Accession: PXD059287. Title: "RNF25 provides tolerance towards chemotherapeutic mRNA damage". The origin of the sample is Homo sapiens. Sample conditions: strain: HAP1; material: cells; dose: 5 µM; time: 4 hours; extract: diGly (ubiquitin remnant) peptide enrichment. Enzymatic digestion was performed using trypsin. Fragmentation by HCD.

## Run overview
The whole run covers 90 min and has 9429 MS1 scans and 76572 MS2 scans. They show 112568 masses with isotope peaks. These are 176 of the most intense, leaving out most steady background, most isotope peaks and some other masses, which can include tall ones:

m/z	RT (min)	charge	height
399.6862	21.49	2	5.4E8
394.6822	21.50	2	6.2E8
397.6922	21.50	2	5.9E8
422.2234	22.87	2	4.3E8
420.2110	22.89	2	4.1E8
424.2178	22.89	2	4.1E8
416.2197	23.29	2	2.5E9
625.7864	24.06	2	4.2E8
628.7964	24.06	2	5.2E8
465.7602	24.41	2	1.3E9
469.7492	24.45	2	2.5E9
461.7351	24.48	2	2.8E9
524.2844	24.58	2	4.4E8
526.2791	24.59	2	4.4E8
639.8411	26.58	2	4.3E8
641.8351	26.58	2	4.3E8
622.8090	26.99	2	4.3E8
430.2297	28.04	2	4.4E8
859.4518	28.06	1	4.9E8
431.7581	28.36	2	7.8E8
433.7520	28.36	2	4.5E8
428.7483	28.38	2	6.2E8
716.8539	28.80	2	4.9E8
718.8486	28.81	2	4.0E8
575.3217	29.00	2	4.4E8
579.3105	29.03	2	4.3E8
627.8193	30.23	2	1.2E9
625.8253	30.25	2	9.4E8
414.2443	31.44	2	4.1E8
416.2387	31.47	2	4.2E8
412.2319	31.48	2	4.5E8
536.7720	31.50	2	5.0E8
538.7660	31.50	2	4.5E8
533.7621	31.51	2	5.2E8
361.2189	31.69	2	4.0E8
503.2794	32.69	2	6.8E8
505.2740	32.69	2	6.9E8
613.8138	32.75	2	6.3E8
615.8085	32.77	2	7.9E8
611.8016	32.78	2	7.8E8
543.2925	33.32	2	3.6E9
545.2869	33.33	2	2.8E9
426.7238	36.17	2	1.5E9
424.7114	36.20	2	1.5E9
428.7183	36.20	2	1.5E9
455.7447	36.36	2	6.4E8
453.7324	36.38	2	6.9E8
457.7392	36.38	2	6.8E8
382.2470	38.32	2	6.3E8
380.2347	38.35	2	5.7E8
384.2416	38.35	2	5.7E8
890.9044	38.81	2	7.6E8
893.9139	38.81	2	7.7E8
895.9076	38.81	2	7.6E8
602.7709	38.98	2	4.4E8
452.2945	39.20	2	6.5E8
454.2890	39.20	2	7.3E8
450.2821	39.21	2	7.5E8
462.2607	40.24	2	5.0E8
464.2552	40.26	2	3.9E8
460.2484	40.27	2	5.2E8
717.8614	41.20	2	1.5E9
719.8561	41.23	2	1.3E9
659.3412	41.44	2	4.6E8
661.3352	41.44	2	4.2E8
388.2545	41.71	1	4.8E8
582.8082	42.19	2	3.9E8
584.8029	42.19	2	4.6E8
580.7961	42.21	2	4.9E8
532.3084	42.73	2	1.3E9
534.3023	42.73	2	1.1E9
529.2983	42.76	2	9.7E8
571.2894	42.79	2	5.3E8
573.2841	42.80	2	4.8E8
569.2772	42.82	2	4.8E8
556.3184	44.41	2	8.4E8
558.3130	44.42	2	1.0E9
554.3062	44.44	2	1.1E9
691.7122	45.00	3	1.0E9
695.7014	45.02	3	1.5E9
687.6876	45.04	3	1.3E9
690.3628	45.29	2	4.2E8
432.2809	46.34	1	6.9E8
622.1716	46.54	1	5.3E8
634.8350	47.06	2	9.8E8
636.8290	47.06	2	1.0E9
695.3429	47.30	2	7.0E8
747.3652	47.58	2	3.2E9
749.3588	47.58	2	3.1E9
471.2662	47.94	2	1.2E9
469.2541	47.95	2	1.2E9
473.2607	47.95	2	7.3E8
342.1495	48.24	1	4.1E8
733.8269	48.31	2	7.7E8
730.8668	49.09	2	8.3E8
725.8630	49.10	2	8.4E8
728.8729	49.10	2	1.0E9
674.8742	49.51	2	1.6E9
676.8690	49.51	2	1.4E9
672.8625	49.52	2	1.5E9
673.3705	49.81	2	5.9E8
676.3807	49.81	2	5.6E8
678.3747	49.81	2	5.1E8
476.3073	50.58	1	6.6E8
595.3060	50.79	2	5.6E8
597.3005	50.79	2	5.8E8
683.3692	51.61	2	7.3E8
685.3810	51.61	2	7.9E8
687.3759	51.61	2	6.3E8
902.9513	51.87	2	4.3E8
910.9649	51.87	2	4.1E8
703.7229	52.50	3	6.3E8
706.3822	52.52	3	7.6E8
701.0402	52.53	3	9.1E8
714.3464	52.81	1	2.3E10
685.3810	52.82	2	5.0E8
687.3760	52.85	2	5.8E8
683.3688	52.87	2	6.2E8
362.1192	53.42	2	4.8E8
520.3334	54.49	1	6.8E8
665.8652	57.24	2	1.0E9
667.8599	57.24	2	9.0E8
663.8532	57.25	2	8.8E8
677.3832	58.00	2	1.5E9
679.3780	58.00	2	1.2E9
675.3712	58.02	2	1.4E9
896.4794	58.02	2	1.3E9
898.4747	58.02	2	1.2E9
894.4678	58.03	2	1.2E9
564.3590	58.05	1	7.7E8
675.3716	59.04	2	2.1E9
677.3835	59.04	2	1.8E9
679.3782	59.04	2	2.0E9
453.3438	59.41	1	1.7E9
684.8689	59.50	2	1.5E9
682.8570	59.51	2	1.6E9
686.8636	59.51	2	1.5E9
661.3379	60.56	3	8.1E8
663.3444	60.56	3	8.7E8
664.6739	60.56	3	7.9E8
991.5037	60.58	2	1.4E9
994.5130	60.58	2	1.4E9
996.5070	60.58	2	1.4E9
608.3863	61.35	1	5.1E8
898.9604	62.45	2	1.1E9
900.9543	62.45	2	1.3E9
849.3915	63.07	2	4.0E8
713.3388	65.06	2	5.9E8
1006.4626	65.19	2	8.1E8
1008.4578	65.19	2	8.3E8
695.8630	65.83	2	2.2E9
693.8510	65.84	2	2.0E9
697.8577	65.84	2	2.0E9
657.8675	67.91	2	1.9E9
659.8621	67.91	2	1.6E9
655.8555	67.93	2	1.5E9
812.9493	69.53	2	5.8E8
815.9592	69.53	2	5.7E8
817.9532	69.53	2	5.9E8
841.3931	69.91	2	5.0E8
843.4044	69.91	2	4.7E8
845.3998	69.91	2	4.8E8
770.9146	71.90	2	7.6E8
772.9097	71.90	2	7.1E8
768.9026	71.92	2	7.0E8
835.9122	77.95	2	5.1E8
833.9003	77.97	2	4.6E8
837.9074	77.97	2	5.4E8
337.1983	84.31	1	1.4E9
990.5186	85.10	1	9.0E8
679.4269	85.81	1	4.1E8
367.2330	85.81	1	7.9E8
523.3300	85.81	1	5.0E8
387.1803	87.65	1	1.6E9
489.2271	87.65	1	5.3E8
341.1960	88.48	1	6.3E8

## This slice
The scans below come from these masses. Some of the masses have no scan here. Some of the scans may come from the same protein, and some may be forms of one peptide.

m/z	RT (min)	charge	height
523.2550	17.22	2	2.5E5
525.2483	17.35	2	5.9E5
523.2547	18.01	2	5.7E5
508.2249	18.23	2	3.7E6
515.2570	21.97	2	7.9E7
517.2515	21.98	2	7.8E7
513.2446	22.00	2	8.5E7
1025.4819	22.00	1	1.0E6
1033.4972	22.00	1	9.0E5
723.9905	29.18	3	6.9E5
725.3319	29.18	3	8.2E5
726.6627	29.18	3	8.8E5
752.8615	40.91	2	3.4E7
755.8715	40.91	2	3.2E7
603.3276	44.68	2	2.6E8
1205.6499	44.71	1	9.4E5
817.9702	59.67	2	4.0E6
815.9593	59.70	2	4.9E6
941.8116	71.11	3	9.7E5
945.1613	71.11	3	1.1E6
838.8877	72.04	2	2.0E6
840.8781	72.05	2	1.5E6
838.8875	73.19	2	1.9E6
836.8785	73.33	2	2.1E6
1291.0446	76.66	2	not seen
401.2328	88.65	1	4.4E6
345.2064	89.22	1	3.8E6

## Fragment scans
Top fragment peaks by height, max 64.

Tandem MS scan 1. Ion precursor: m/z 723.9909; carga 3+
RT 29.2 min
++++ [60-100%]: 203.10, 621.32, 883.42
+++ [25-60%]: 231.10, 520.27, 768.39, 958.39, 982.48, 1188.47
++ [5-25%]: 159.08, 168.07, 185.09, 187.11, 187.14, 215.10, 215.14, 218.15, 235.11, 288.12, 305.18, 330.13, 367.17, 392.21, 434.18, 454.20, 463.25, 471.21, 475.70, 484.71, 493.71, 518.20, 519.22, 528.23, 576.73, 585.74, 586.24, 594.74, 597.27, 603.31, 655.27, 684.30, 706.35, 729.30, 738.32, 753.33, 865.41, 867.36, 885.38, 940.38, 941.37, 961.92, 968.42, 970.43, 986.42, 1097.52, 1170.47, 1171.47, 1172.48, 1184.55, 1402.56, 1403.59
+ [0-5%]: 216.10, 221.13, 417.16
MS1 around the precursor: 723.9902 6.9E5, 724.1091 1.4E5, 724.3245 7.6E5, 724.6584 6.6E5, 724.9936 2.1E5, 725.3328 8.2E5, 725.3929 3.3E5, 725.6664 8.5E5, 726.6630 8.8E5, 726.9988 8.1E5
Sequence: TEGTAHSSNTSDVDFTGASSAK
Confidence: almost certain, 99%
From: Metal-response element-binding transcription factor 2 (MTF2, Q9Y483)
Marked peaks: int(GT) at 159.08, int(DV-CO) at 187.11, a2 at 203.10, int(DV) at 215.10, int(NT) at 216.10, y2 at 218.15, b2 at 231.10, b3 at 288.12, y3 at 305.18, int(DVD) at 330.13, int(GTAH) at 367.17, y4 at 392.21, int(SDVD) at 417.16, b9-H2O^2 at 434.18, y5 at 463.25, b10-H2O^2 at 484.71, b10^2 at 493.71, y6 at 520.27, b11-H2O^2 at 528.23, b12-H2O^2 at 585.74, b12-NH3^2 at 586.24, b12^2 at 594.74, b6 at 597.27, y7-H2O at 603.31, y7 at 621.32, b7 at 684.30, b8-H2O at 753.33, y8 at 768.39, y9-H2O at 865.41, b9-H2O at 867.36, y9 at 883.42, b9 at 885.38, y20-NH3^2 at 961.92, b10-H2O at 968.42, y20^2 at 970.43, y10 at 982.48, b10 at 986.42, y11 at 1097.52, b12-H2O at 1170.47, b12-H2O iso1 at 1171.47, b12-H2O iso2 at 1172.48, y12 at 1184.55, b12 at 1188.47, b14 at 1402.56

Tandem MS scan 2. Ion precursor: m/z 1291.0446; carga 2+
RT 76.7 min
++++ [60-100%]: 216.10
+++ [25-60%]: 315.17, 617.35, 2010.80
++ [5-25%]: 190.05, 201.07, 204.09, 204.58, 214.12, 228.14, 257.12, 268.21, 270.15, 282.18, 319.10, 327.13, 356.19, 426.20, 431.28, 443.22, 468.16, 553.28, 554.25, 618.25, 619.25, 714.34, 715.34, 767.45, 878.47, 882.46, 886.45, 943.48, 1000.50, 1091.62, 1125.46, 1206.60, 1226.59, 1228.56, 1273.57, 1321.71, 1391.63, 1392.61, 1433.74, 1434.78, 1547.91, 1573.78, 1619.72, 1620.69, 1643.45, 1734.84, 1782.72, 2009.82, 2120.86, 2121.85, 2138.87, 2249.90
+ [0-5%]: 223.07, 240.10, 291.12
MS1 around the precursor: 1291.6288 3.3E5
Sequence: TNVQQC[+125.0477]YC[+125.0477]YC[+125.0477]GGPGDWYLK[+8.0142]
Confidence: highly likely, 90%
From: Metal-response element-binding transcription factor 2 (MTF2, Q9Y483)
Marked peaks: int(NV) at 214.12, b2 at 216.10, int(VQ) at 228.14, int(QQ) at 257.12, y2 at 268.21, b3 at 315.17, int(GPGD) at 327.13, int(VQQ) at 356.19, b4-NH3 at 426.20, y3 at 431.28, b4 at 443.22, b5-H2O at 553.28, b5-NH3 at 554.25, y4 at 617.35, int(PGDWY) at 619.25, y7 at 886.45, y8 at 943.48, y9 at 1000.50, y16-NH3^2 at 1125.46, y10 at 1228.56, y11 at 1391.63, y13 at 1782.72, y14 at 2010.80, y15-H2O at 2120.86, y15-NH3 at 2121.85, y15 at 2138.87, y16-NH3 at 2249.90

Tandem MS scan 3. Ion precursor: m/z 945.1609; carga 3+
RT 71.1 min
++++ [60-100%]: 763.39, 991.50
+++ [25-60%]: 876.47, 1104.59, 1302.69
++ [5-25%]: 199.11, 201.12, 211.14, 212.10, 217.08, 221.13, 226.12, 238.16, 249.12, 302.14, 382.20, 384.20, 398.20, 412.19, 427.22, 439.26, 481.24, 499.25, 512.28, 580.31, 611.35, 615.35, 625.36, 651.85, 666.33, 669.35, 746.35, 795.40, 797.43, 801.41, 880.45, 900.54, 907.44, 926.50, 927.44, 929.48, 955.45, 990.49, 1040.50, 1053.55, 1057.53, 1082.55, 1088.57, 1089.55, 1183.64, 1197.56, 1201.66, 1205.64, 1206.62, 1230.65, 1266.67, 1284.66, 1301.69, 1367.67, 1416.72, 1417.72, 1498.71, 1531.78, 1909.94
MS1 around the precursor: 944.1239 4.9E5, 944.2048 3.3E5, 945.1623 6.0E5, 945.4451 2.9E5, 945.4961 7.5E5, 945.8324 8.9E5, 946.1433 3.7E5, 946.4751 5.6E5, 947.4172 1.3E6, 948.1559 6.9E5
Sequence: TAEPLLDK[+4.0251]ESISENPTLDLPC[+125.0477]SIGR[+6.0201]
Confidence: highly likely, 90%
From: Metal-response element-binding transcription factor 2 (MTF2, Q9Y483)
Marked peaks: int(PT) at 199.11, int(SI) at 201.12, int(PL) at 211.14, int(NP) at 212.10, int(ES) at 217.08, y2 at 238.16, b3 at 302.14, y6^2 at 382.20, int(PTLD) at 427.22, int(PLLD) at 439.26, b5 at 512.28, b6 at 625.36, y11^2 at 651.85, y5 at 666.33, y6-NH3 at 746.35, y6 at 763.39, y7 at 876.47, y8 at 991.50, b10 at 1088.57, y9 at 1104.59, b11-H2O at 1183.64, b11 at 1201.66, y10 at 1205.64, y22^2 at 1266.67, y11-H2O at 1284.66, y11 at 1302.69, y12 at 1416.72, b13 at 1417.72, b14 at 1531.78

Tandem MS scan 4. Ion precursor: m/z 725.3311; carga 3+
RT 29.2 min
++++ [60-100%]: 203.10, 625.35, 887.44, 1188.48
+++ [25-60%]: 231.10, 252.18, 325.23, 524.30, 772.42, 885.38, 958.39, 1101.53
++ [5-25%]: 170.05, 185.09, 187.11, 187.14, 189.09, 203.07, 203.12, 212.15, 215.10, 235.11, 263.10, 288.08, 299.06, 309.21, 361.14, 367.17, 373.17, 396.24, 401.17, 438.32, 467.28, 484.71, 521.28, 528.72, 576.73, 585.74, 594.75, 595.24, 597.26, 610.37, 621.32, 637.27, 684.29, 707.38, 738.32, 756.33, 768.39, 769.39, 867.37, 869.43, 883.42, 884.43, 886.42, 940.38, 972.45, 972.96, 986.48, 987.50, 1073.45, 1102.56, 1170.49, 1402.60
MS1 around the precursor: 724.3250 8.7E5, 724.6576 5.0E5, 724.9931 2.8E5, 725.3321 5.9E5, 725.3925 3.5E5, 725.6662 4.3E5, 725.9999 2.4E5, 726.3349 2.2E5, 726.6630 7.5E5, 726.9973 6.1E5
Against scan 1, the neutral mass is about 4.02 Da heavier. Shared peaks include scan 1's b2, b6, b7, b9, b12 and b12^2. Moved by the same mass: scan 1's y3 to 309.21, y4 to 396.24, y5 to 467.28, y6 to 524.30, y7 to 625.35.
Sequence: TEGTAHSSNTSDVDFTGASSAK[+4.0251]
Confidence: almost certain, 99%
From: Metal-response element-binding transcription factor 2 (MTF2, Q9Y483)
Marked peaks: int(DV-CO) at 187.11, int(TS) at 189.09, int(SD) at 203.07, a2 at 203.10, int(DV) at 215.10, b2 at 231.10, int(DF-CO) at 235.11, int(DF) at 263.10, y3 at 309.21, int(GTAH) at 367.17, y4 at 396.24, y5 at 467.28, b10-H2O^2 at 484.71, y6 at 524.30, b11-NH3^2 at 528.72, b12-H2O^2 at 585.74, b12^2 at 594.75, b6 at 597.26, y7 at 625.35, b7 at 684.29, y8 at 772.42, b9-H2O at 867.37, y9-H2O at 869.43, b9 at 885.38, y9 at 887.44, y20^2 at 972.45, b11 at 1073.45, y11 at 1101.53, b12-H2O at 1170.49, b12 at 1188.48

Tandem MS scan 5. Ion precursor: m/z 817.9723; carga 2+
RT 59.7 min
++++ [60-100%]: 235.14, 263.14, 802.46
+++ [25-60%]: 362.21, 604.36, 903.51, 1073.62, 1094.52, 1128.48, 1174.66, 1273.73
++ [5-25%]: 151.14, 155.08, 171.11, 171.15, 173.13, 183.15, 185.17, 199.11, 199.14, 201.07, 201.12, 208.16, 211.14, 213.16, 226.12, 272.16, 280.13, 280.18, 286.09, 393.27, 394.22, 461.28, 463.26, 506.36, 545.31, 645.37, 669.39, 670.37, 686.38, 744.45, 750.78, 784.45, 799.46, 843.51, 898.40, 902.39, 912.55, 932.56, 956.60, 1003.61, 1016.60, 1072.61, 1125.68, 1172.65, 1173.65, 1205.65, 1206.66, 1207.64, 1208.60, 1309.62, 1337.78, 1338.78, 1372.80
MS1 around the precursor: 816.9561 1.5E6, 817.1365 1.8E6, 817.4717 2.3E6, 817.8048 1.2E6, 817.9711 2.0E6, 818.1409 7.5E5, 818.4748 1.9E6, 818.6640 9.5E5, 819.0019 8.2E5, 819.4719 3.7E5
Sequence: YVVVTGITPTPLGEGK[+4.0251]
Confidence: almost certain, 99%
From: C-1-tetrahydrofolate synthase, cytoplasmic (MTHFD1, P11586)
Marked peaks: y1 at 151.14, int(GI) at 171.11, int(VV-CO) at 171.15, int(VT-CO) at 173.13, int(PL-CO) at 183.15, int(TP) at 199.11, int(VV) at 199.14, int(VT) at 201.12, y2 at 208.16, int(PL) at 211.14, a2 at 235.14, b2 at 263.14, int(TGI) at 272.16, b3 at 362.21, y4 at 394.22, b4 at 461.28, y6 at 604.36, y8-H2O at 784.45, y8 at 802.46, y9 at 903.51, y10 at 1016.60, y11 at 1073.62, y12 at 1174.66, y13 at 1273.73, y14 at 1372.80

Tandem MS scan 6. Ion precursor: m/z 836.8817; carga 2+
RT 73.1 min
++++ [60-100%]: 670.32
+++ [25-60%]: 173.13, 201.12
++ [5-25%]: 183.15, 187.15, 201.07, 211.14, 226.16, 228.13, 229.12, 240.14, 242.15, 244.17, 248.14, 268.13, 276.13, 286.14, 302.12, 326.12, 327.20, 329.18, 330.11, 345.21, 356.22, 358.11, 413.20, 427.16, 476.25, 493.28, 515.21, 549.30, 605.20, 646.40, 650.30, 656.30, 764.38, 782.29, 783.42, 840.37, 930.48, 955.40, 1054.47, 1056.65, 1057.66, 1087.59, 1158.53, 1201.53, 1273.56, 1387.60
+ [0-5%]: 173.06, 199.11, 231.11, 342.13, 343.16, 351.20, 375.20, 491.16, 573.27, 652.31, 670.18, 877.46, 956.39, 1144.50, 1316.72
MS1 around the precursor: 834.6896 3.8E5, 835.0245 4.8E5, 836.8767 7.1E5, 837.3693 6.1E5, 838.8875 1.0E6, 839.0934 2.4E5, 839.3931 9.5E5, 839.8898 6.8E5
Sequence: GDLNDC[+125.0477]FIPC[+125.0477]TPK
Confidence: highly likely, 90%
From: C-1-tetrahydrofolate synthase, cytoplasmic (MTHFD1, P11586)
Marked peaks: b2 at 173.06, y2-H2O at 226.16, y2 at 244.17, b3-H2O at 268.13, b3 at 286.14, y3-H2O at 327.20, int(DLN) at 343.16, y3 at 345.21, int(PC[+125.0477]T) at 427.16, int(DC[+125.0477]F) at 491.16, b5 at 515.21, y4 at 573.27, int(NDC[+125.0477]F) at 605.20, y5-H2O at 652.31, y5 at 670.32, y6 at 783.42, y7 at 930.48, y8 at 1158.53, y9 at 1273.56, y10 at 1387.60

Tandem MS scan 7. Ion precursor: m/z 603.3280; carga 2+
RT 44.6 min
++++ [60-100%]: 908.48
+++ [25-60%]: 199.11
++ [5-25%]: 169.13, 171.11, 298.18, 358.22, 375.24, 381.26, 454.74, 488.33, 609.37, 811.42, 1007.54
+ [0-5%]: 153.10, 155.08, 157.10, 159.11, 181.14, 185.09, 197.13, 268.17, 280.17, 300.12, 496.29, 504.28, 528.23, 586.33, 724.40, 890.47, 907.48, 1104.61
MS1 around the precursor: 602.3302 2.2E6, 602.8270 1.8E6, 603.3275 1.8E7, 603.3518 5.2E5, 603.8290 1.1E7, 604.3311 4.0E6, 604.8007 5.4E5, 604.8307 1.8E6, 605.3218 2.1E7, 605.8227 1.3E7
Sequence: TPVPSDIDISR[+6.0201]
Confidence: almost certain, 99%
From: C-1-tetrahydrofolate synthase, cytoplasmic (MTHFD1, P11586)
Marked peaks: int(PS-CO) at 157.10, int(PV-CO) at 169.13, a2 at 171.11, y1 at 181.14, int(PS) at 185.09, int(PV) at 197.13, b2 at 199.11, y2 at 268.17, b3-H2O at 280.17, b3 at 298.18, int(PSD) at 300.12, y3 at 381.26, y8^2 at 454.74, y4 at 496.29, y9^2 at 504.28, int(PSDID) at 528.23, y5 at 609.37, y6 at 724.40, y7 at 811.42, y8-H2O at 890.47, y8 at 908.48, y9 at 1007.54

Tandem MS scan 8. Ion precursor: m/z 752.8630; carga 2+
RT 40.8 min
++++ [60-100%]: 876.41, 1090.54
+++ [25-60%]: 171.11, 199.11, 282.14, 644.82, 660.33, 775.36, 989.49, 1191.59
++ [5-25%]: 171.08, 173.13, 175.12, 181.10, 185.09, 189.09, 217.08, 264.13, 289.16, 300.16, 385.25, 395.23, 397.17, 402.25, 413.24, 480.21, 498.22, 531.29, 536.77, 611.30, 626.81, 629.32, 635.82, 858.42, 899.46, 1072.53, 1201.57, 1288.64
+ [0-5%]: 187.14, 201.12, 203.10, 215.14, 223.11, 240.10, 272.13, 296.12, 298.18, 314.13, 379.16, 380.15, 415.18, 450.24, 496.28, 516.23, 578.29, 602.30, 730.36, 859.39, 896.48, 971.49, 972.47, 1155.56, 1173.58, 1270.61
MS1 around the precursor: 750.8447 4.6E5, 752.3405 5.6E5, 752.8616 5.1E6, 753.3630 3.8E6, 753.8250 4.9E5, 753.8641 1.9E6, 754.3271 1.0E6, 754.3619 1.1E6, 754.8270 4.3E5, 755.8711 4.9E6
Sequence: TDPTTLTDEEINR
Confidence: almost certain, 99%
From: C-1-tetrahydrofolate synthase, cytoplasmic (MTHFD1, P11586)
Marked peaks: int(PT-CO) at 171.11, y1 at 175.12, int(PT-H2O) at 181.10, int(TT-H2O) at 185.09, int(TL-CO) at 187.14, a2 at 189.09, int(PT) at 199.11, int(TT) at 203.10, int(TL) at 215.14, b2 at 217.08, int(PTT-H2O) at 282.14, y2 at 289.16, b3-H2O at 296.12, int(PTT) at 300.16, b3 at 314.13, b4-H2O at 397.17, y3 at 402.25, int(PTTL) at 413.24, b4 at 415.18, b5-H2O at 498.22, b5 at 516.23, y4 at 531.29, y9-H2O^2 at 536.77, b6-H2O at 611.30, b6 at 629.32, y11-H2O^2 at 635.82, y11^2 at 644.82, y5 at 660.33, b7 at 730.36, y6 at 775.36, y7-NH3 at 859.39, y7 at 876.41, y8-NH3 at 972.47, y8 at 989.49, y9-H2O at 1072.53, y9 at 1090.54, y10-H2O at 1173.58, y10 at 1191.59, y11 at 1288.64

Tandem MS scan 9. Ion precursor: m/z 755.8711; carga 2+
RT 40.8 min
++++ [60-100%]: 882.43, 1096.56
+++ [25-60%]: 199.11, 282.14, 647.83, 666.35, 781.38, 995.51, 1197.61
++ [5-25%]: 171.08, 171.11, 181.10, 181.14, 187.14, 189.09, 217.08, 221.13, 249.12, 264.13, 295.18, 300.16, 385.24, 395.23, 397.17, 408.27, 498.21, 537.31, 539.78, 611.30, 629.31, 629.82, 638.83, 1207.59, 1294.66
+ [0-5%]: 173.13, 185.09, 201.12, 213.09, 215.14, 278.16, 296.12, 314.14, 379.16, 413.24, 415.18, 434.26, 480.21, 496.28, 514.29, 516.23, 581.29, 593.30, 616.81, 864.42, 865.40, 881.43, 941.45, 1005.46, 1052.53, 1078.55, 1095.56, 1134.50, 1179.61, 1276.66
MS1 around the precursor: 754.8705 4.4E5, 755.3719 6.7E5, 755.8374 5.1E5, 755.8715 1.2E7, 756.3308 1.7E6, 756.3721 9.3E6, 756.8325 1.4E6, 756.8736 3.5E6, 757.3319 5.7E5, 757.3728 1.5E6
Relative to scan 8, this peptide measures about 6.02 Da heavier. Recurring here: that scan's b2, b3, b4, b5 and b6. Moved by the same mass: scan 8's y1 to 181.14, y2 to 295.18, y3 to 408.27, y4 to 537.31, y5 to 666.35.
Sequence: TDPTTLTDEEINR[+6.0201]
Confidence: almost certain, 99%
From: C-1-tetrahydrofolate synthase, cytoplasmic (MTHFD1, P11586)
Marked peaks: int(PT-CO) at 171.11, int(PT-H2O) at 181.10, y1 at 181.14, int(DP-CO) at 185.09, int(TL-CO) at 187.14, a2 at 189.09, int(PT) at 199.11, int(DP) at 213.09, int(TL) at 215.14, b2 at 217.08, y2-NH3 at 278.16, int(PTT-H2O) at 282.14, y2 at 295.18, b3-H2O at 296.12, int(PTT) at 300.16, b3 at 314.14, b4-H2O at 397.17, y3 at 408.27, int(PTTL) at 413.24, b4 at 415.18, int(PTTLT) at 514.29, b5 at 516.23, y4 at 537.31, y9-H2O^2 at 539.78, b6-H2O at 611.30, b6 at 629.31, y11-H2O^2 at 638.83, y11^2 at 647.83, y5 at 666.35, y6 at 781.38, y7-H2O at 864.42, y7-NH3 at 865.40, y7 at 882.43, y8 at 995.51, y9-H2O at 1078.55, y9 at 1096.56, y10 at 1197.61, y11-H2O at 1276.66, y11 at 1294.66

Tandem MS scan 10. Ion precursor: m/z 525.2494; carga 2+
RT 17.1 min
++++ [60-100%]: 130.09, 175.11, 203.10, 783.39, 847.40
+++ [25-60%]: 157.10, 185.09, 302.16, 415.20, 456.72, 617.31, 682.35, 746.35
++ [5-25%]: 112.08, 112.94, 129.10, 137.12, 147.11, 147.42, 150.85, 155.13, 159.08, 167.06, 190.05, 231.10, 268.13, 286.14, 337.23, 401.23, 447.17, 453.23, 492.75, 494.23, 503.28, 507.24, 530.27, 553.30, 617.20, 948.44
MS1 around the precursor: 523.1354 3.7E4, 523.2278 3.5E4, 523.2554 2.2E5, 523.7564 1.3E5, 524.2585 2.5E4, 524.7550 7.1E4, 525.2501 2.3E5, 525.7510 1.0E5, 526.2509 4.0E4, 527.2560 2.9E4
Sequence: TTTESEVM[+15.9949]K[+8.0142]
Confidence: almost certain, 99%
From: C-1-tetrahydrofolate synthase, cytoplasmic (MTHFD1, P11586)
Marked peaks: y1-H2O at 137.12, y1 at 155.13, a2 at 175.11, b2-H2O at 185.09, b2 at 203.10, int(TE) at 231.10, b3-H2O at 286.14, y2 at 302.16, y3-CH4SO at 337.23, y3 at 401.23, y7-H2O^2 at 415.20, int(TESE) at 447.17, y4 at 530.27, y5 at 617.31, y6-CH4SO at 682.35, y6 at 746.35, y7-CH4SO at 783.39, y7 at 847.40, y8 at 948.44

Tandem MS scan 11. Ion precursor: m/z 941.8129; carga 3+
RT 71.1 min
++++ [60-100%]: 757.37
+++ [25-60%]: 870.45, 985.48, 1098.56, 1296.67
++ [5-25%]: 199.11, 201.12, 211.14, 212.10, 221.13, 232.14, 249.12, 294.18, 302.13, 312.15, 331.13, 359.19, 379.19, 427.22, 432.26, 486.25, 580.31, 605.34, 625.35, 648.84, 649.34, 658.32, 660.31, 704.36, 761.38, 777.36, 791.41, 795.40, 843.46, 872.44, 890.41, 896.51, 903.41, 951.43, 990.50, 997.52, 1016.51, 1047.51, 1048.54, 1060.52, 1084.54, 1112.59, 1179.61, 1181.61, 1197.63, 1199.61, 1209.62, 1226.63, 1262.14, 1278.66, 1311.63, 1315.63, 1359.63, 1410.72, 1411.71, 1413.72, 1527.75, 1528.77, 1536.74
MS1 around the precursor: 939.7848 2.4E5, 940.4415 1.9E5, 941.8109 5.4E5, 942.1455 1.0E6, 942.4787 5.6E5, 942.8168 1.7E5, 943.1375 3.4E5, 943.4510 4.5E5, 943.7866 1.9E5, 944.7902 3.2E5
Sequence: TAEPLLDKESISENPTLDLPC[+125.0477]SIGR
Confidence: highly likely, 90%
From: Metal-response element-binding transcription factor 2 (MTF2, Q9Y483)
Marked peaks: int(PT) at 199.11, int(SI) at 201.12, int(PL) at 211.14, int(NP) at 212.10, y2 at 232.14, b3 at 302.13, int(SEN) at 331.13, y6^2 at 379.19, y7-NH3^2 at 427.22, y4 at 432.26, int(LDKE) at 486.25, b6 at 625.35, y11^2 at 648.84, y5 at 660.31, y6 at 757.37, y13-H2O^2 at 761.38, y7 at 870.45, y8 at 985.48, b9 at 997.52, b10 at 1084.54, y9 at 1098.56, y10-H2O at 1181.61, b11 at 1197.63, y10 at 1199.61, y11-H2O at 1278.66, y11 at 1296.67, y12 at 1410.72, b13 at 1413.72, b14 at 1527.75

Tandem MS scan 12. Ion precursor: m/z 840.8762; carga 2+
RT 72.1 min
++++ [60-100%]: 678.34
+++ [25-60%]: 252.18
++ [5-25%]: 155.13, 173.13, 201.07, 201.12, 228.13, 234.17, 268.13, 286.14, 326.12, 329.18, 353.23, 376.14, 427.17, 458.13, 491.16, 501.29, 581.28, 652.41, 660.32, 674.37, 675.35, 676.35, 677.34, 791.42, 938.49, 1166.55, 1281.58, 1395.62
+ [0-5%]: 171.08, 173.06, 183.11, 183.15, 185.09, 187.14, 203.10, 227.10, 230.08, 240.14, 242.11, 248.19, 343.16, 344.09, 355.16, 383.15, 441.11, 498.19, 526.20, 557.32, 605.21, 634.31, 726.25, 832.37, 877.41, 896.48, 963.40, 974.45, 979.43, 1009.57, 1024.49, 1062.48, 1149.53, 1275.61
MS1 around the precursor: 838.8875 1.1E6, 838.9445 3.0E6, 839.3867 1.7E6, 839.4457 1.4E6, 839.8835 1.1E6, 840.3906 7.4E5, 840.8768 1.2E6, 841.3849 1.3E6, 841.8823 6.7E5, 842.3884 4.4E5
Against scan 6, the neutral mass is about 7.99 Da heavier. The peaks in common include scan 6's b2 and b3. Shifted by that mass: that scan's y8 to 1166.55, y9 to 1281.58.
Sequence: GDLNDC[+125.0477]FIPC[+125.0477]TPK[+8.0142]
Confidence: highly likely, 90%
From: C-1-tetrahydrofolate synthase, cytoplasmic (MTHFD1, P11586)
Marked peaks: y1 at 155.13, b2 at 173.06, int(LN) at 228.13, int(ND) at 230.08, y2-H2O at 234.17, y2 at 252.18, b3-H2O at 268.13, b3 at 286.14, int(PC[+125.0477]) at 326.12, int(DLN) at 343.16, int(DC[+125.0477]) at 344.09, y3 at 353.23, int(C[+125.0477]F) at 376.14, b4-NH3 at 383.15, int(PC[+125.0477]T) at 427.17, int(DC[+125.0477]F) at 491.16, b5-NH3 at 498.19, y4 at 581.28, y5-H2O at 660.32, y5 at 678.34, b6-NH3 at 726.25, y6 at 791.42, prec-NH3^2 at 832.37, y7 at 938.49, y8-NH3 at 1149.53, y8 at 1166.55, y9 at 1281.58, y10 at 1395.62

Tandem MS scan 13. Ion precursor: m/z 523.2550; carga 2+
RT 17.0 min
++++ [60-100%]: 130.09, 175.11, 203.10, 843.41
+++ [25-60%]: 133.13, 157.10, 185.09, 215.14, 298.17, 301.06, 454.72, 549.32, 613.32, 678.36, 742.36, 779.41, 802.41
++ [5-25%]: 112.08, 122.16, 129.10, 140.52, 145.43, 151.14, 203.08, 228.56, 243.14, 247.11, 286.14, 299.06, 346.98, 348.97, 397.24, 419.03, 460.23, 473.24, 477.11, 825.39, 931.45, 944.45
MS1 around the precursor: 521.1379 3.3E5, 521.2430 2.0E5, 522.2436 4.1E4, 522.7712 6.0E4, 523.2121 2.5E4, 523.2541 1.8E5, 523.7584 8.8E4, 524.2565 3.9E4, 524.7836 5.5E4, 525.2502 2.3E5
Relative to scan 10, this peptide measures about 3.99 Da lighter. Shared peaks include that scan's b2. Moved by the same mass: scan 10's y1 to 151.14, y2 to 298.17, y3 to 397.24, y5 to 613.32, y6 to 742.36.
Sequence: TTTESEVM[+15.9949]K[+4.0251]
Confidence: almost certain, 99%
From: C-1-tetrahydrofolate synthase, cytoplasmic (MTHFD1, P11586)
Marked peaks: y1-H2O at 133.13, y1 at 151.14, a2 at 175.11, b2-H2O at 185.09, b2 at 203.10, int(VM[+15.9949]) at 247.11, b3-H2O at 286.14, y2 at 298.17, y3 at 397.24, y5-CH4SO at 549.32, y5 at 613.32, y6-CH4SO at 678.36, y6 at 742.36, y7-CH4SO at 779.41, y7-H2O at 825.39, y7 at 843.41, y8 at 944.45

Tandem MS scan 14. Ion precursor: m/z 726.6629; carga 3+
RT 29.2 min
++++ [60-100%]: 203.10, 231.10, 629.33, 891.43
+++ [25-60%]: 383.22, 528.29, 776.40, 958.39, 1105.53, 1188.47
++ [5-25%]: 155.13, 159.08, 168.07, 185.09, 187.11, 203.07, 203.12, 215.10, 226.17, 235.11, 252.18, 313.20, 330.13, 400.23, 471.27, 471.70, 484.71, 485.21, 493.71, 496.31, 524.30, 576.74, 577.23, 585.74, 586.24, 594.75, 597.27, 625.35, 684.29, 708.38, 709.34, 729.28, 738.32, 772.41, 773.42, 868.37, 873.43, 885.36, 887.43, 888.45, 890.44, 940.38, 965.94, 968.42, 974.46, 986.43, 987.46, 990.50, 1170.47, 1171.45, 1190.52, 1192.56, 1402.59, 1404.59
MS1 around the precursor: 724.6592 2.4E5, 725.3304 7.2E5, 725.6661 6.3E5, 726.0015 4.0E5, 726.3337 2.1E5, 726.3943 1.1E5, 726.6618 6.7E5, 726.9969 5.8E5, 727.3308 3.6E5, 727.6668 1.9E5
Compared with scan 1, the neutral mass is about 8.02 Da heavier. The peaks in common include scan 1's b6, b7, b9, b10, b10^2, b12, b12^2 and b14. Shifted by that mass: that scan's y2 to 226.17, y3 to 313.20, y4 to 400.23, y5 to 471.27, y6 to 528.29.
Sequence: TEGTAHSSNTSDVDFTGASSAK[+8.0142]
Confidence: almost certain, 99%
From: Metal-response element-binding transcription factor 2 (MTF2, Q9Y483)
Marked peaks: y1 at 155.13, int(GT) at 159.08, int(DV-CO) at 187.11, int(SD) at 203.07, a2 at 203.10, int(DV) at 215.10, y2 at 226.17, b2 at 231.10, y3 at 313.20, int(DVD) at 330.13, y4 at 400.23, y5 at 471.27, b10-H2O^2 at 484.71, b10-NH3^2 at 485.21, b10^2 at 493.71, y6 at 528.29, b12-H2O^2 at 585.74, b12-NH3^2 at 586.24, b12^2 at 594.75, b6 at 597.27, y7 at 629.33, b7 at 684.29, y8 at 776.40, y9-H2O at 873.43, b9 at 885.36, y9 at 891.43, y20-NH3^2 at 965.94, b10-H2O at 968.42, y20^2 at 974.46, b10 at 986.43, y10 at 990.50, y11 at 1105.53, b12-H2O at 1170.47, b12-NH3 at 1171.45, b12 at 1188.47, y12 at 1192.56, b14 at 1402.59

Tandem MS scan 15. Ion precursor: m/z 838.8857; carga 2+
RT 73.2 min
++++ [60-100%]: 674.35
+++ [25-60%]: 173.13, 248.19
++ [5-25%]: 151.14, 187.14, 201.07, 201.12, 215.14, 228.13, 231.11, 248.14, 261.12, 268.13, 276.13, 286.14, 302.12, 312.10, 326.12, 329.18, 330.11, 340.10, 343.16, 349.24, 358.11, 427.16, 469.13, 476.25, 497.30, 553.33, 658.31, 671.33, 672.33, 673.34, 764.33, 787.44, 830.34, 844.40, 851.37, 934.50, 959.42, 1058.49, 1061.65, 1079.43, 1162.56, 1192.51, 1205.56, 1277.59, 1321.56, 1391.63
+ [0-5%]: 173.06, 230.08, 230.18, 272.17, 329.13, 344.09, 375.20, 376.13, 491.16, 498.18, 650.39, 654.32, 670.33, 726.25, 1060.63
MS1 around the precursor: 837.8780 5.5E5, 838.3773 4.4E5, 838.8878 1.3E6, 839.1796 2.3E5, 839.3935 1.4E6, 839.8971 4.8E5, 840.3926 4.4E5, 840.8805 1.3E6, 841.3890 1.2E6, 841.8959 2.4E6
Relative to scan 6, this peptide measures about 4.01 Da heavier. The peaks in common include scan 6's b2 and b3. Shifted by that mass: that scan's y6 to 787.44, y7 to 934.50, y8 to 1162.56, y9 to 1277.59, y10 to 1391.63.
Sequence: GDLNDC[+125.0477]FIPC[+125.0477]TPK[+4.0251]
Confidence: highly likely, 90%
From: C-1-tetrahydrofolate synthase, cytoplasmic (MTHFD1, P11586)
Marked peaks: y1 at 151.14, b2 at 173.06, y2-H2O at 230.18, y2 at 248.19, b3-H2O at 268.13, b3 at 286.14, int(DLN) at 343.16, y3 at 349.24, int(PC[+125.0477]T) at 427.16, int(DC[+125.0477]F) at 491.16, b5-NH3 at 498.18, y5 at 674.35, b6-NH3 at 726.25, y6 at 787.44, y7 at 934.50, y8 at 1162.56, y9 at 1277.59, y10 at 1391.63

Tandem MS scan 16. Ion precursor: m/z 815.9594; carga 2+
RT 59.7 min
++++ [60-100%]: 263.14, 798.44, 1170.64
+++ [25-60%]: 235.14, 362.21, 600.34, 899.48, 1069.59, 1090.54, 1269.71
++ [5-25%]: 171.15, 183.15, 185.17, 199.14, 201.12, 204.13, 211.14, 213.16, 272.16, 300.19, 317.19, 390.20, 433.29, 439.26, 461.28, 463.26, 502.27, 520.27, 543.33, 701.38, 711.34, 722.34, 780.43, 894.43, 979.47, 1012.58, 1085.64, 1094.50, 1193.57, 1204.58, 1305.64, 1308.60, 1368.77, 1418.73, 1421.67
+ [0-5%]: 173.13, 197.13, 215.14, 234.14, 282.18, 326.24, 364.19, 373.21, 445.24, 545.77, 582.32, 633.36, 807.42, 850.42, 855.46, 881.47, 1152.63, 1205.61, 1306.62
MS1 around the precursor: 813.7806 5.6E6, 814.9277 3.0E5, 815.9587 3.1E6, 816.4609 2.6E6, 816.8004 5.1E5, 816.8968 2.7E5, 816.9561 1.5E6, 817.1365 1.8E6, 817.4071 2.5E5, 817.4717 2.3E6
Relative to scan 5, the neutral mass is about 4.03 Da lighter. Recurring here: that scan's b2, b3 and b4. Moved by the same mass: that scan's y2 to 204.13, y4 to 390.20, y6 to 600.34, y8 to 798.44, y9 to 899.48.
Sequence: YVVVTGITPTPLGEGK
Confidence: almost certain, 99%
From: C-1-tetrahydrofolate synthase, cytoplasmic (MTHFD1, P11586)
Marked peaks: int(VV-CO) at 171.15, int(VT-CO) at 173.13, int(PL-CO) at 183.15, int(IT-H2O) at 197.13, int(VV) at 199.14, int(VT) at 201.12, y2 at 204.13, int(PL) at 211.14, int(IT) at 215.14, a2 at 235.14, b2 at 263.14, int(TGI) at 272.16, int(VVT-H2O) at 282.18, int(VVT) at 300.19, b3 at 362.21, int(TGIT) at 373.21, y4 at 390.20, b4 at 461.28, y6-H2O at 582.32, y6 at 600.34, y7 at 701.38, y8-H2O at 780.43, y8 at 798.44, y9-H2O at 881.47, y9 at 899.48, y10 at 1012.58, y11 at 1069.59, y12-H2O at 1152.63, y12 at 1170.64, y13 at 1269.71, y14 at 1368.77

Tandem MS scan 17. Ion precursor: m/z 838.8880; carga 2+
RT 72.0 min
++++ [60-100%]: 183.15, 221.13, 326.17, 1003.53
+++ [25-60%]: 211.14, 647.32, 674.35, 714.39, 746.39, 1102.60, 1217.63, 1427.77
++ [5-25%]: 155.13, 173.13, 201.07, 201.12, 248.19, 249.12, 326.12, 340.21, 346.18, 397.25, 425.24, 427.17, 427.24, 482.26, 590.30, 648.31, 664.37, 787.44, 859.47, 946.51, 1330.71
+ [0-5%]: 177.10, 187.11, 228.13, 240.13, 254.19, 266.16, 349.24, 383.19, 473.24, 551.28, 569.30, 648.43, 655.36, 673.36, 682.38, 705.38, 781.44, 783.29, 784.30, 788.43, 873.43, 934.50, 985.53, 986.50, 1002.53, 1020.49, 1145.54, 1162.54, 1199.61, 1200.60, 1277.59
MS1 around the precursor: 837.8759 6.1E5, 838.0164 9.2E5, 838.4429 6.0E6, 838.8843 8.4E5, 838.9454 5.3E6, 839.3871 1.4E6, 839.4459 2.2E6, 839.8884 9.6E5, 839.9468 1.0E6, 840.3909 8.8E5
The same precursor as scan 15. Recurring here: scan 15's y2, y3, y5, y6, y7 and y9.
Sequence: GDLNDC[+125.0477]FIPC[+125.0477]TPK[+4.0251]
Confidence: more likely than not, 70%
Other contenders: none of these [less likely, 30%]
From: C-1-tetrahydrofolate synthase, cytoplasmic (MTHFD1, P11586), if the peptide is right
Marked peaks: y2 at 248.19, y3 at 349.24, y5 at 674.35, y6 at 787.44, y7 at 934.50, y8-NH3 at 1145.54, y9 at 1277.59

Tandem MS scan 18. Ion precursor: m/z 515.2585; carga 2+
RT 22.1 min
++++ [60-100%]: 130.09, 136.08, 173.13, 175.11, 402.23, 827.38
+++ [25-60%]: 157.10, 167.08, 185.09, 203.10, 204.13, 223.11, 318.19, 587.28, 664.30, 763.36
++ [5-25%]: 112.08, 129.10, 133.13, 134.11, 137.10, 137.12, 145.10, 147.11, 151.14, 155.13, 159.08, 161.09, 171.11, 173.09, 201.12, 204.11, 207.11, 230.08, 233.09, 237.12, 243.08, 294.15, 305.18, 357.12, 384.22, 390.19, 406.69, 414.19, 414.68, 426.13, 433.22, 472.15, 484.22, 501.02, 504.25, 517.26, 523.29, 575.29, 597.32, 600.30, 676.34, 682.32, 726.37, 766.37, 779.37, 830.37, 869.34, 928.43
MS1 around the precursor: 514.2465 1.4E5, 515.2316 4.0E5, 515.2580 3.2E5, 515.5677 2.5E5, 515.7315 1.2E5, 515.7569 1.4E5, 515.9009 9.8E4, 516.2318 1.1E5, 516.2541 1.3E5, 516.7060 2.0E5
Compared with scan 13, this peptide measures about 15.99 Da lighter. Shared peaks include that scan's b2 and y1. Shifted by that mass: scan 13's y5 to 597.32, y6 to 726.37.
Sequence: TTTESEVMK[+4.0251]
Confidence: more likely than not, 70%
Other contenders: none of these [less likely, 30%]
From: C-1-tetrahydrofolate synthase, cytoplasmic (MTHFD1, P11586), if the peptide is right
Marked peaks: y1-H2O at 133.13, y1-NH3 at 134.11, y1 at 151.14, a2 at 175.11, b2-H2O at 185.09, b2 at 203.10, y5 at 597.32, y6 at 726.37

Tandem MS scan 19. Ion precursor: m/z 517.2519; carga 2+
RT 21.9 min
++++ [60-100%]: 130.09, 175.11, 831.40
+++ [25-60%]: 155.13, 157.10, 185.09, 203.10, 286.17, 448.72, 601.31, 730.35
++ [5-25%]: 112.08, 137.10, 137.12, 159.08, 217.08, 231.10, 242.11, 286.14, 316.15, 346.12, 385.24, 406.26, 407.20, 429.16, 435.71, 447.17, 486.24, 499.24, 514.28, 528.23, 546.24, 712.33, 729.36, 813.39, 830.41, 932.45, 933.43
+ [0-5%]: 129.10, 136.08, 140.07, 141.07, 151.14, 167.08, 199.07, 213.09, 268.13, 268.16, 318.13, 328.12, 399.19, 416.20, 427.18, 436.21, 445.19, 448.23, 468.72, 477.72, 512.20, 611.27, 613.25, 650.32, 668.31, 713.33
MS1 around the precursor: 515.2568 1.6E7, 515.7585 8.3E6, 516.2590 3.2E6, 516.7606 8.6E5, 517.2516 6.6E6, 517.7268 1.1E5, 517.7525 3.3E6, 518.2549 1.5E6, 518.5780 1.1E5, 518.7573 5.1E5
Relative to scan 10, this peptide measures about 16.00 Da lighter. Recurring here: scan 10's b2 and y1. Shifted by that mass: that scan's y2 to 286.17, y3 to 385.24, y4 to 514.28, y5 to 601.31, y6 to 730.35.
Sequence: TTTESEVMK[+8.0142]
Confidence: almost certain, 99%
From: C-1-tetrahydrofolate synthase, cytoplasmic (MTHFD1, P11586)
Marked peaks: y1-H2O at 137.12, y1 at 155.13, a2 at 175.11, b2-H2O at 185.09, int(ES-H2O) at 199.07, b2 at 203.10, int(TE-H2O) at 213.09, int(ES) at 217.08, int(TE) at 231.10, y2-H2O at 268.16, b3-H2O at 286.14, y2 at 286.17, int(SEV) at 316.15, int(TES) at 318.13, int(ESE-H2O) at 328.12, int(ESE) at 346.12, y3 at 385.24, y7-H2O^2 at 407.20, y7^2 at 416.20, int(ESEV) at 445.19, int(TESE) at 447.17, y4 at 514.28, y5 at 601.31, y6-NH3 at 713.33, y6 at 730.35, y7-H2O at 813.39, y7 at 831.40, y8 at 932.45

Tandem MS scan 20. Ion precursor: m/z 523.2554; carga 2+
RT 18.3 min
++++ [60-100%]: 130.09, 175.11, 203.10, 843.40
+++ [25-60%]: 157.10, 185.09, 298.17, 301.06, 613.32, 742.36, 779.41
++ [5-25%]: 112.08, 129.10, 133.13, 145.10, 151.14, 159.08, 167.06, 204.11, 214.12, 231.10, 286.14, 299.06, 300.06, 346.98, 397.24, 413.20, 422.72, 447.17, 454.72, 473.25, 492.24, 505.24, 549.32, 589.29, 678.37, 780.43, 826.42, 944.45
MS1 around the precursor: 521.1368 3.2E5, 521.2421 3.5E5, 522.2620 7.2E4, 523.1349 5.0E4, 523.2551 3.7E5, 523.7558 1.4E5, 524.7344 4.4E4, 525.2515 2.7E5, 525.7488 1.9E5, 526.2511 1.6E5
Same precursor as scan 13. Recurring here: that scan's b2, y1, y2, y3, y5, y6, y7 and y8.
Sequence: TTTESEVM[+15.9949]K[+4.0251]
Confidence: almost certain, 99%
From: C-1-tetrahydrofolate synthase, cytoplasmic (MTHFD1, P11586)
Marked peaks: y1-H2O at 133.13, y1 at 151.14, a2 at 175.11, b2-H2O at 185.09, b2 at 203.10, b2 iso1 at 204.11, int(TE) at 231.10, b3-H2O at 286.14, y2 at 298.17, y3 at 397.24, y7-H2O^2 at 413.20, int(TESE) at 447.17, y5-CH4SO at 549.32, y5 at 613.32, y6 at 742.36, y7-CH4SO at 779.41, y7 at 843.40, y8 at 944.45

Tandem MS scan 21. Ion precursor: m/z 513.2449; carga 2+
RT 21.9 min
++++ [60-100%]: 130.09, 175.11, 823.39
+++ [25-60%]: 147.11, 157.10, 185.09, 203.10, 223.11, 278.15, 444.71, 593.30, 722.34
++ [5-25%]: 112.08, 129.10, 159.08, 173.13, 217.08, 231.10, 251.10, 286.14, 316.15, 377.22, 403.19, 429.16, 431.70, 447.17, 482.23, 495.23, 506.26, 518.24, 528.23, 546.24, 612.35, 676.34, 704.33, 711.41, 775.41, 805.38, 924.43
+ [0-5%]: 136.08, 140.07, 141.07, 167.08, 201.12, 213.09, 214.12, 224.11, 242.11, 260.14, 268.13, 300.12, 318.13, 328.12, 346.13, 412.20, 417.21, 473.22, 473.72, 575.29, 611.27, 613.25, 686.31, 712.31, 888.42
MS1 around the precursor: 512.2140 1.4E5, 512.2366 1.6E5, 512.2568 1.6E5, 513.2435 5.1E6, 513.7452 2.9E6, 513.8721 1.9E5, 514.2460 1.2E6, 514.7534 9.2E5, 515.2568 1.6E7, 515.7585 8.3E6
Relative to scan 19, this peptide measures about 8.01 Da lighter. Shared peaks include scan 19's b2. Moved by the same mass: that scan's y1 to 147.11, y2 to 278.15, y3 to 377.22, y4 to 506.26, y5 to 593.30.
Sequence: TTTESEVMK
Confidence: almost certain, 99%
From: C-1-tetrahydrofolate synthase, cytoplasmic (MTHFD1, P11586)
Marked peaks: y1-H2O at 129.10, y1-NH3 at 130.09, y1 at 147.11, a2 at 175.11, b2-H2O at 185.09, b2 at 203.10, int(TE-H2O) at 213.09, int(ES) at 217.08, int(TE) at 231.10, y2-H2O at 260.14, y2 at 278.15, b3-H2O at 286.14, int(TES-H2O) at 300.12, int(SEV) at 316.15, int(TES) at 318.13, int(ESE-H2O) at 328.12, int(ESE) at 346.13, y3 at 377.22, y7-H2O^2 at 403.19, y7^2 at 412.20, int(TESE) at 447.17, y4 at 506.26, y5-H2O at 575.29, y5 at 593.30, y6-H2O at 704.33, y6 at 722.34, y7-H2O at 805.38, y7 at 823.39, y8 at 924.43

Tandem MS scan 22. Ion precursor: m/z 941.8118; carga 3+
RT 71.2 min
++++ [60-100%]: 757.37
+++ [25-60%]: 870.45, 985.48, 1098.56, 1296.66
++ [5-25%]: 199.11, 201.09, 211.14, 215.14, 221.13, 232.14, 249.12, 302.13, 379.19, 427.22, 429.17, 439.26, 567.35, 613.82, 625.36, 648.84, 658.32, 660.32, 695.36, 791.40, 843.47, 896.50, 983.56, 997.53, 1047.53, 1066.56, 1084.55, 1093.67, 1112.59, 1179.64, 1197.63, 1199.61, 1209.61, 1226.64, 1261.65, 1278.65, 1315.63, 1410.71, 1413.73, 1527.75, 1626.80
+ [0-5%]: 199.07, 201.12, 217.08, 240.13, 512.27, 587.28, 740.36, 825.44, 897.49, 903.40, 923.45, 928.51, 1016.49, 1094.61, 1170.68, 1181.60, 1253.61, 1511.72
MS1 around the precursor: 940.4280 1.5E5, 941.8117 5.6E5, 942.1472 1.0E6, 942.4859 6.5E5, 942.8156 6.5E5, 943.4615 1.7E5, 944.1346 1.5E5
Same precursor as scan 11 and at about the same time. Recurring here: scan 11's y6^2, y7, y8, y9, y10, y11, y11^2 and y12.
Sequence: TAEPLLDKESISENPTLDLPC[+125.0477]SIGR
Confidence: highly likely, 90%
From: Metal-response element-binding transcription factor 2 (MTF2, Q9Y483)
Marked peaks: int(ES-H2O) at 199.07, int(PT) at 199.11, int(AE) at 201.09, int(SI) at 201.12, int(PL) at 211.14, int(TL) at 215.14, int(ES) at 217.08, y2 at 232.14, b3 at 302.13, y6^2 at 379.19, y7-NH3^2 at 427.22, int(PLLD) at 439.26, b5 at 512.27, int(PLLDK) at 567.35, b6 at 625.36, y11^2 at 648.84, y5 at 660.32, y6 at 757.37, y7 at 870.45, y8 at 985.48, b9 at 997.53, b10-H2O at 1066.56, b10 at 1084.55, y9 at 1098.56, b11-H2O at 1179.64, y10-H2O at 1181.60, b11 at 1197.63, y10 at 1199.61, y22^2 at 1261.65, y11-H2O at 1278.65, y11 at 1296.66, y12 at 1410.71, b13 at 1413.73, b14 at 1527.75, y14 at 1626.80

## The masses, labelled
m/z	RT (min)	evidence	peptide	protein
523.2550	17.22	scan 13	TTTESEVM[+15.9949]K[+4.0251]	MTHFD1
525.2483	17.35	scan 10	TTTESEVM[+15.9949]K[+8.0142]	MTHFD1
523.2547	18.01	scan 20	TTTESEVM[+15.9949]K[+4.0251]	MTHFD1
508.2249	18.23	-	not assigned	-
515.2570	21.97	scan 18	TTTESEVMK[+4.0251] (uncertain)	MTHFD1, if the peptide is right
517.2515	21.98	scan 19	TTTESEVMK[+8.0142]	MTHFD1
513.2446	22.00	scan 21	TTTESEVMK	MTHFD1
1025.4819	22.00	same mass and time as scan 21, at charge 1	TTTESEVMK	MTHFD1
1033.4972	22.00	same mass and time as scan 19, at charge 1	TTTESEVMK[+8.0142]	MTHFD1
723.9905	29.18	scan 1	TEGTAHSSNTSDVDFTGASSAK	MTF2
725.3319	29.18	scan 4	TEGTAHSSNTSDVDFTGASSAK[+4.0251]	MTF2
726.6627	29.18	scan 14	TEGTAHSSNTSDVDFTGASSAK[+8.0142]	MTF2
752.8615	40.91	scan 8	TDPTTLTDEEINR	MTHFD1
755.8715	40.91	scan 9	TDPTTLTDEEINR[+6.0201]	MTHFD1
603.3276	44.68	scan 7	TPVPSDIDISR[+6.0201]	MTHFD1
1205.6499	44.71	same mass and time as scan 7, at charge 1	TPVPSDIDISR[+6.0201]	MTHFD1
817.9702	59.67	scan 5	YVVVTGITPTPLGEGK[+4.0251]	MTHFD1
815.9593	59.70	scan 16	YVVVTGITPTPLGEGK	MTHFD1
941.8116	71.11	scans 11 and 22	TAEPLLDKESISENPTLDLPC[+125.0477]SIGR	MTF2
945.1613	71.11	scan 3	TAEPLLDK[+4.0251]ESISENPTLDLPC[+125.0477]SIGR[+6.0201]	MTF2
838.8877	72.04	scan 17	GDLNDC[+125.0477]FIPC[+125.0477]TPK[+4.0251] (uncertain)	MTHFD1, if the peptide is right
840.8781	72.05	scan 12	GDLNDC[+125.0477]FIPC[+125.0477]TPK[+8.0142]	MTHFD1
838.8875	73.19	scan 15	GDLNDC[+125.0477]FIPC[+125.0477]TPK[+4.0251]	MTHFD1
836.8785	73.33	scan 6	GDLNDC[+125.0477]FIPC[+125.0477]TPK	MTHFD1
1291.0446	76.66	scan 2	TNVQQC[+125.0477]YC[+125.0477]YC[+125.0477]GGPGDWYLK[+8.0142]	MTF2
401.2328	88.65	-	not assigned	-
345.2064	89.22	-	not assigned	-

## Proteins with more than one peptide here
- Scans 1, 2, 3, 4, 11, 14 and 22: 3 peptides of Metal-response element-binding transcription factor 2 (MTF2, Q9Y483). These scans cover residues 197-215 and 417-463 of its 593 residues.
- Scans 5, 6, 7, 8, 9, 10, 12, 13, 15, 16, 19, 20 and 21: 5 peptides of C-1-tetrahydrofolate synthase, cytoplasmic (MTHFD1, P11586). These scans cover residues 75-83, 138-150, 314-324, 371-386 and 505-517 of its 935 residues. Scans 17 and 18 may belong here too.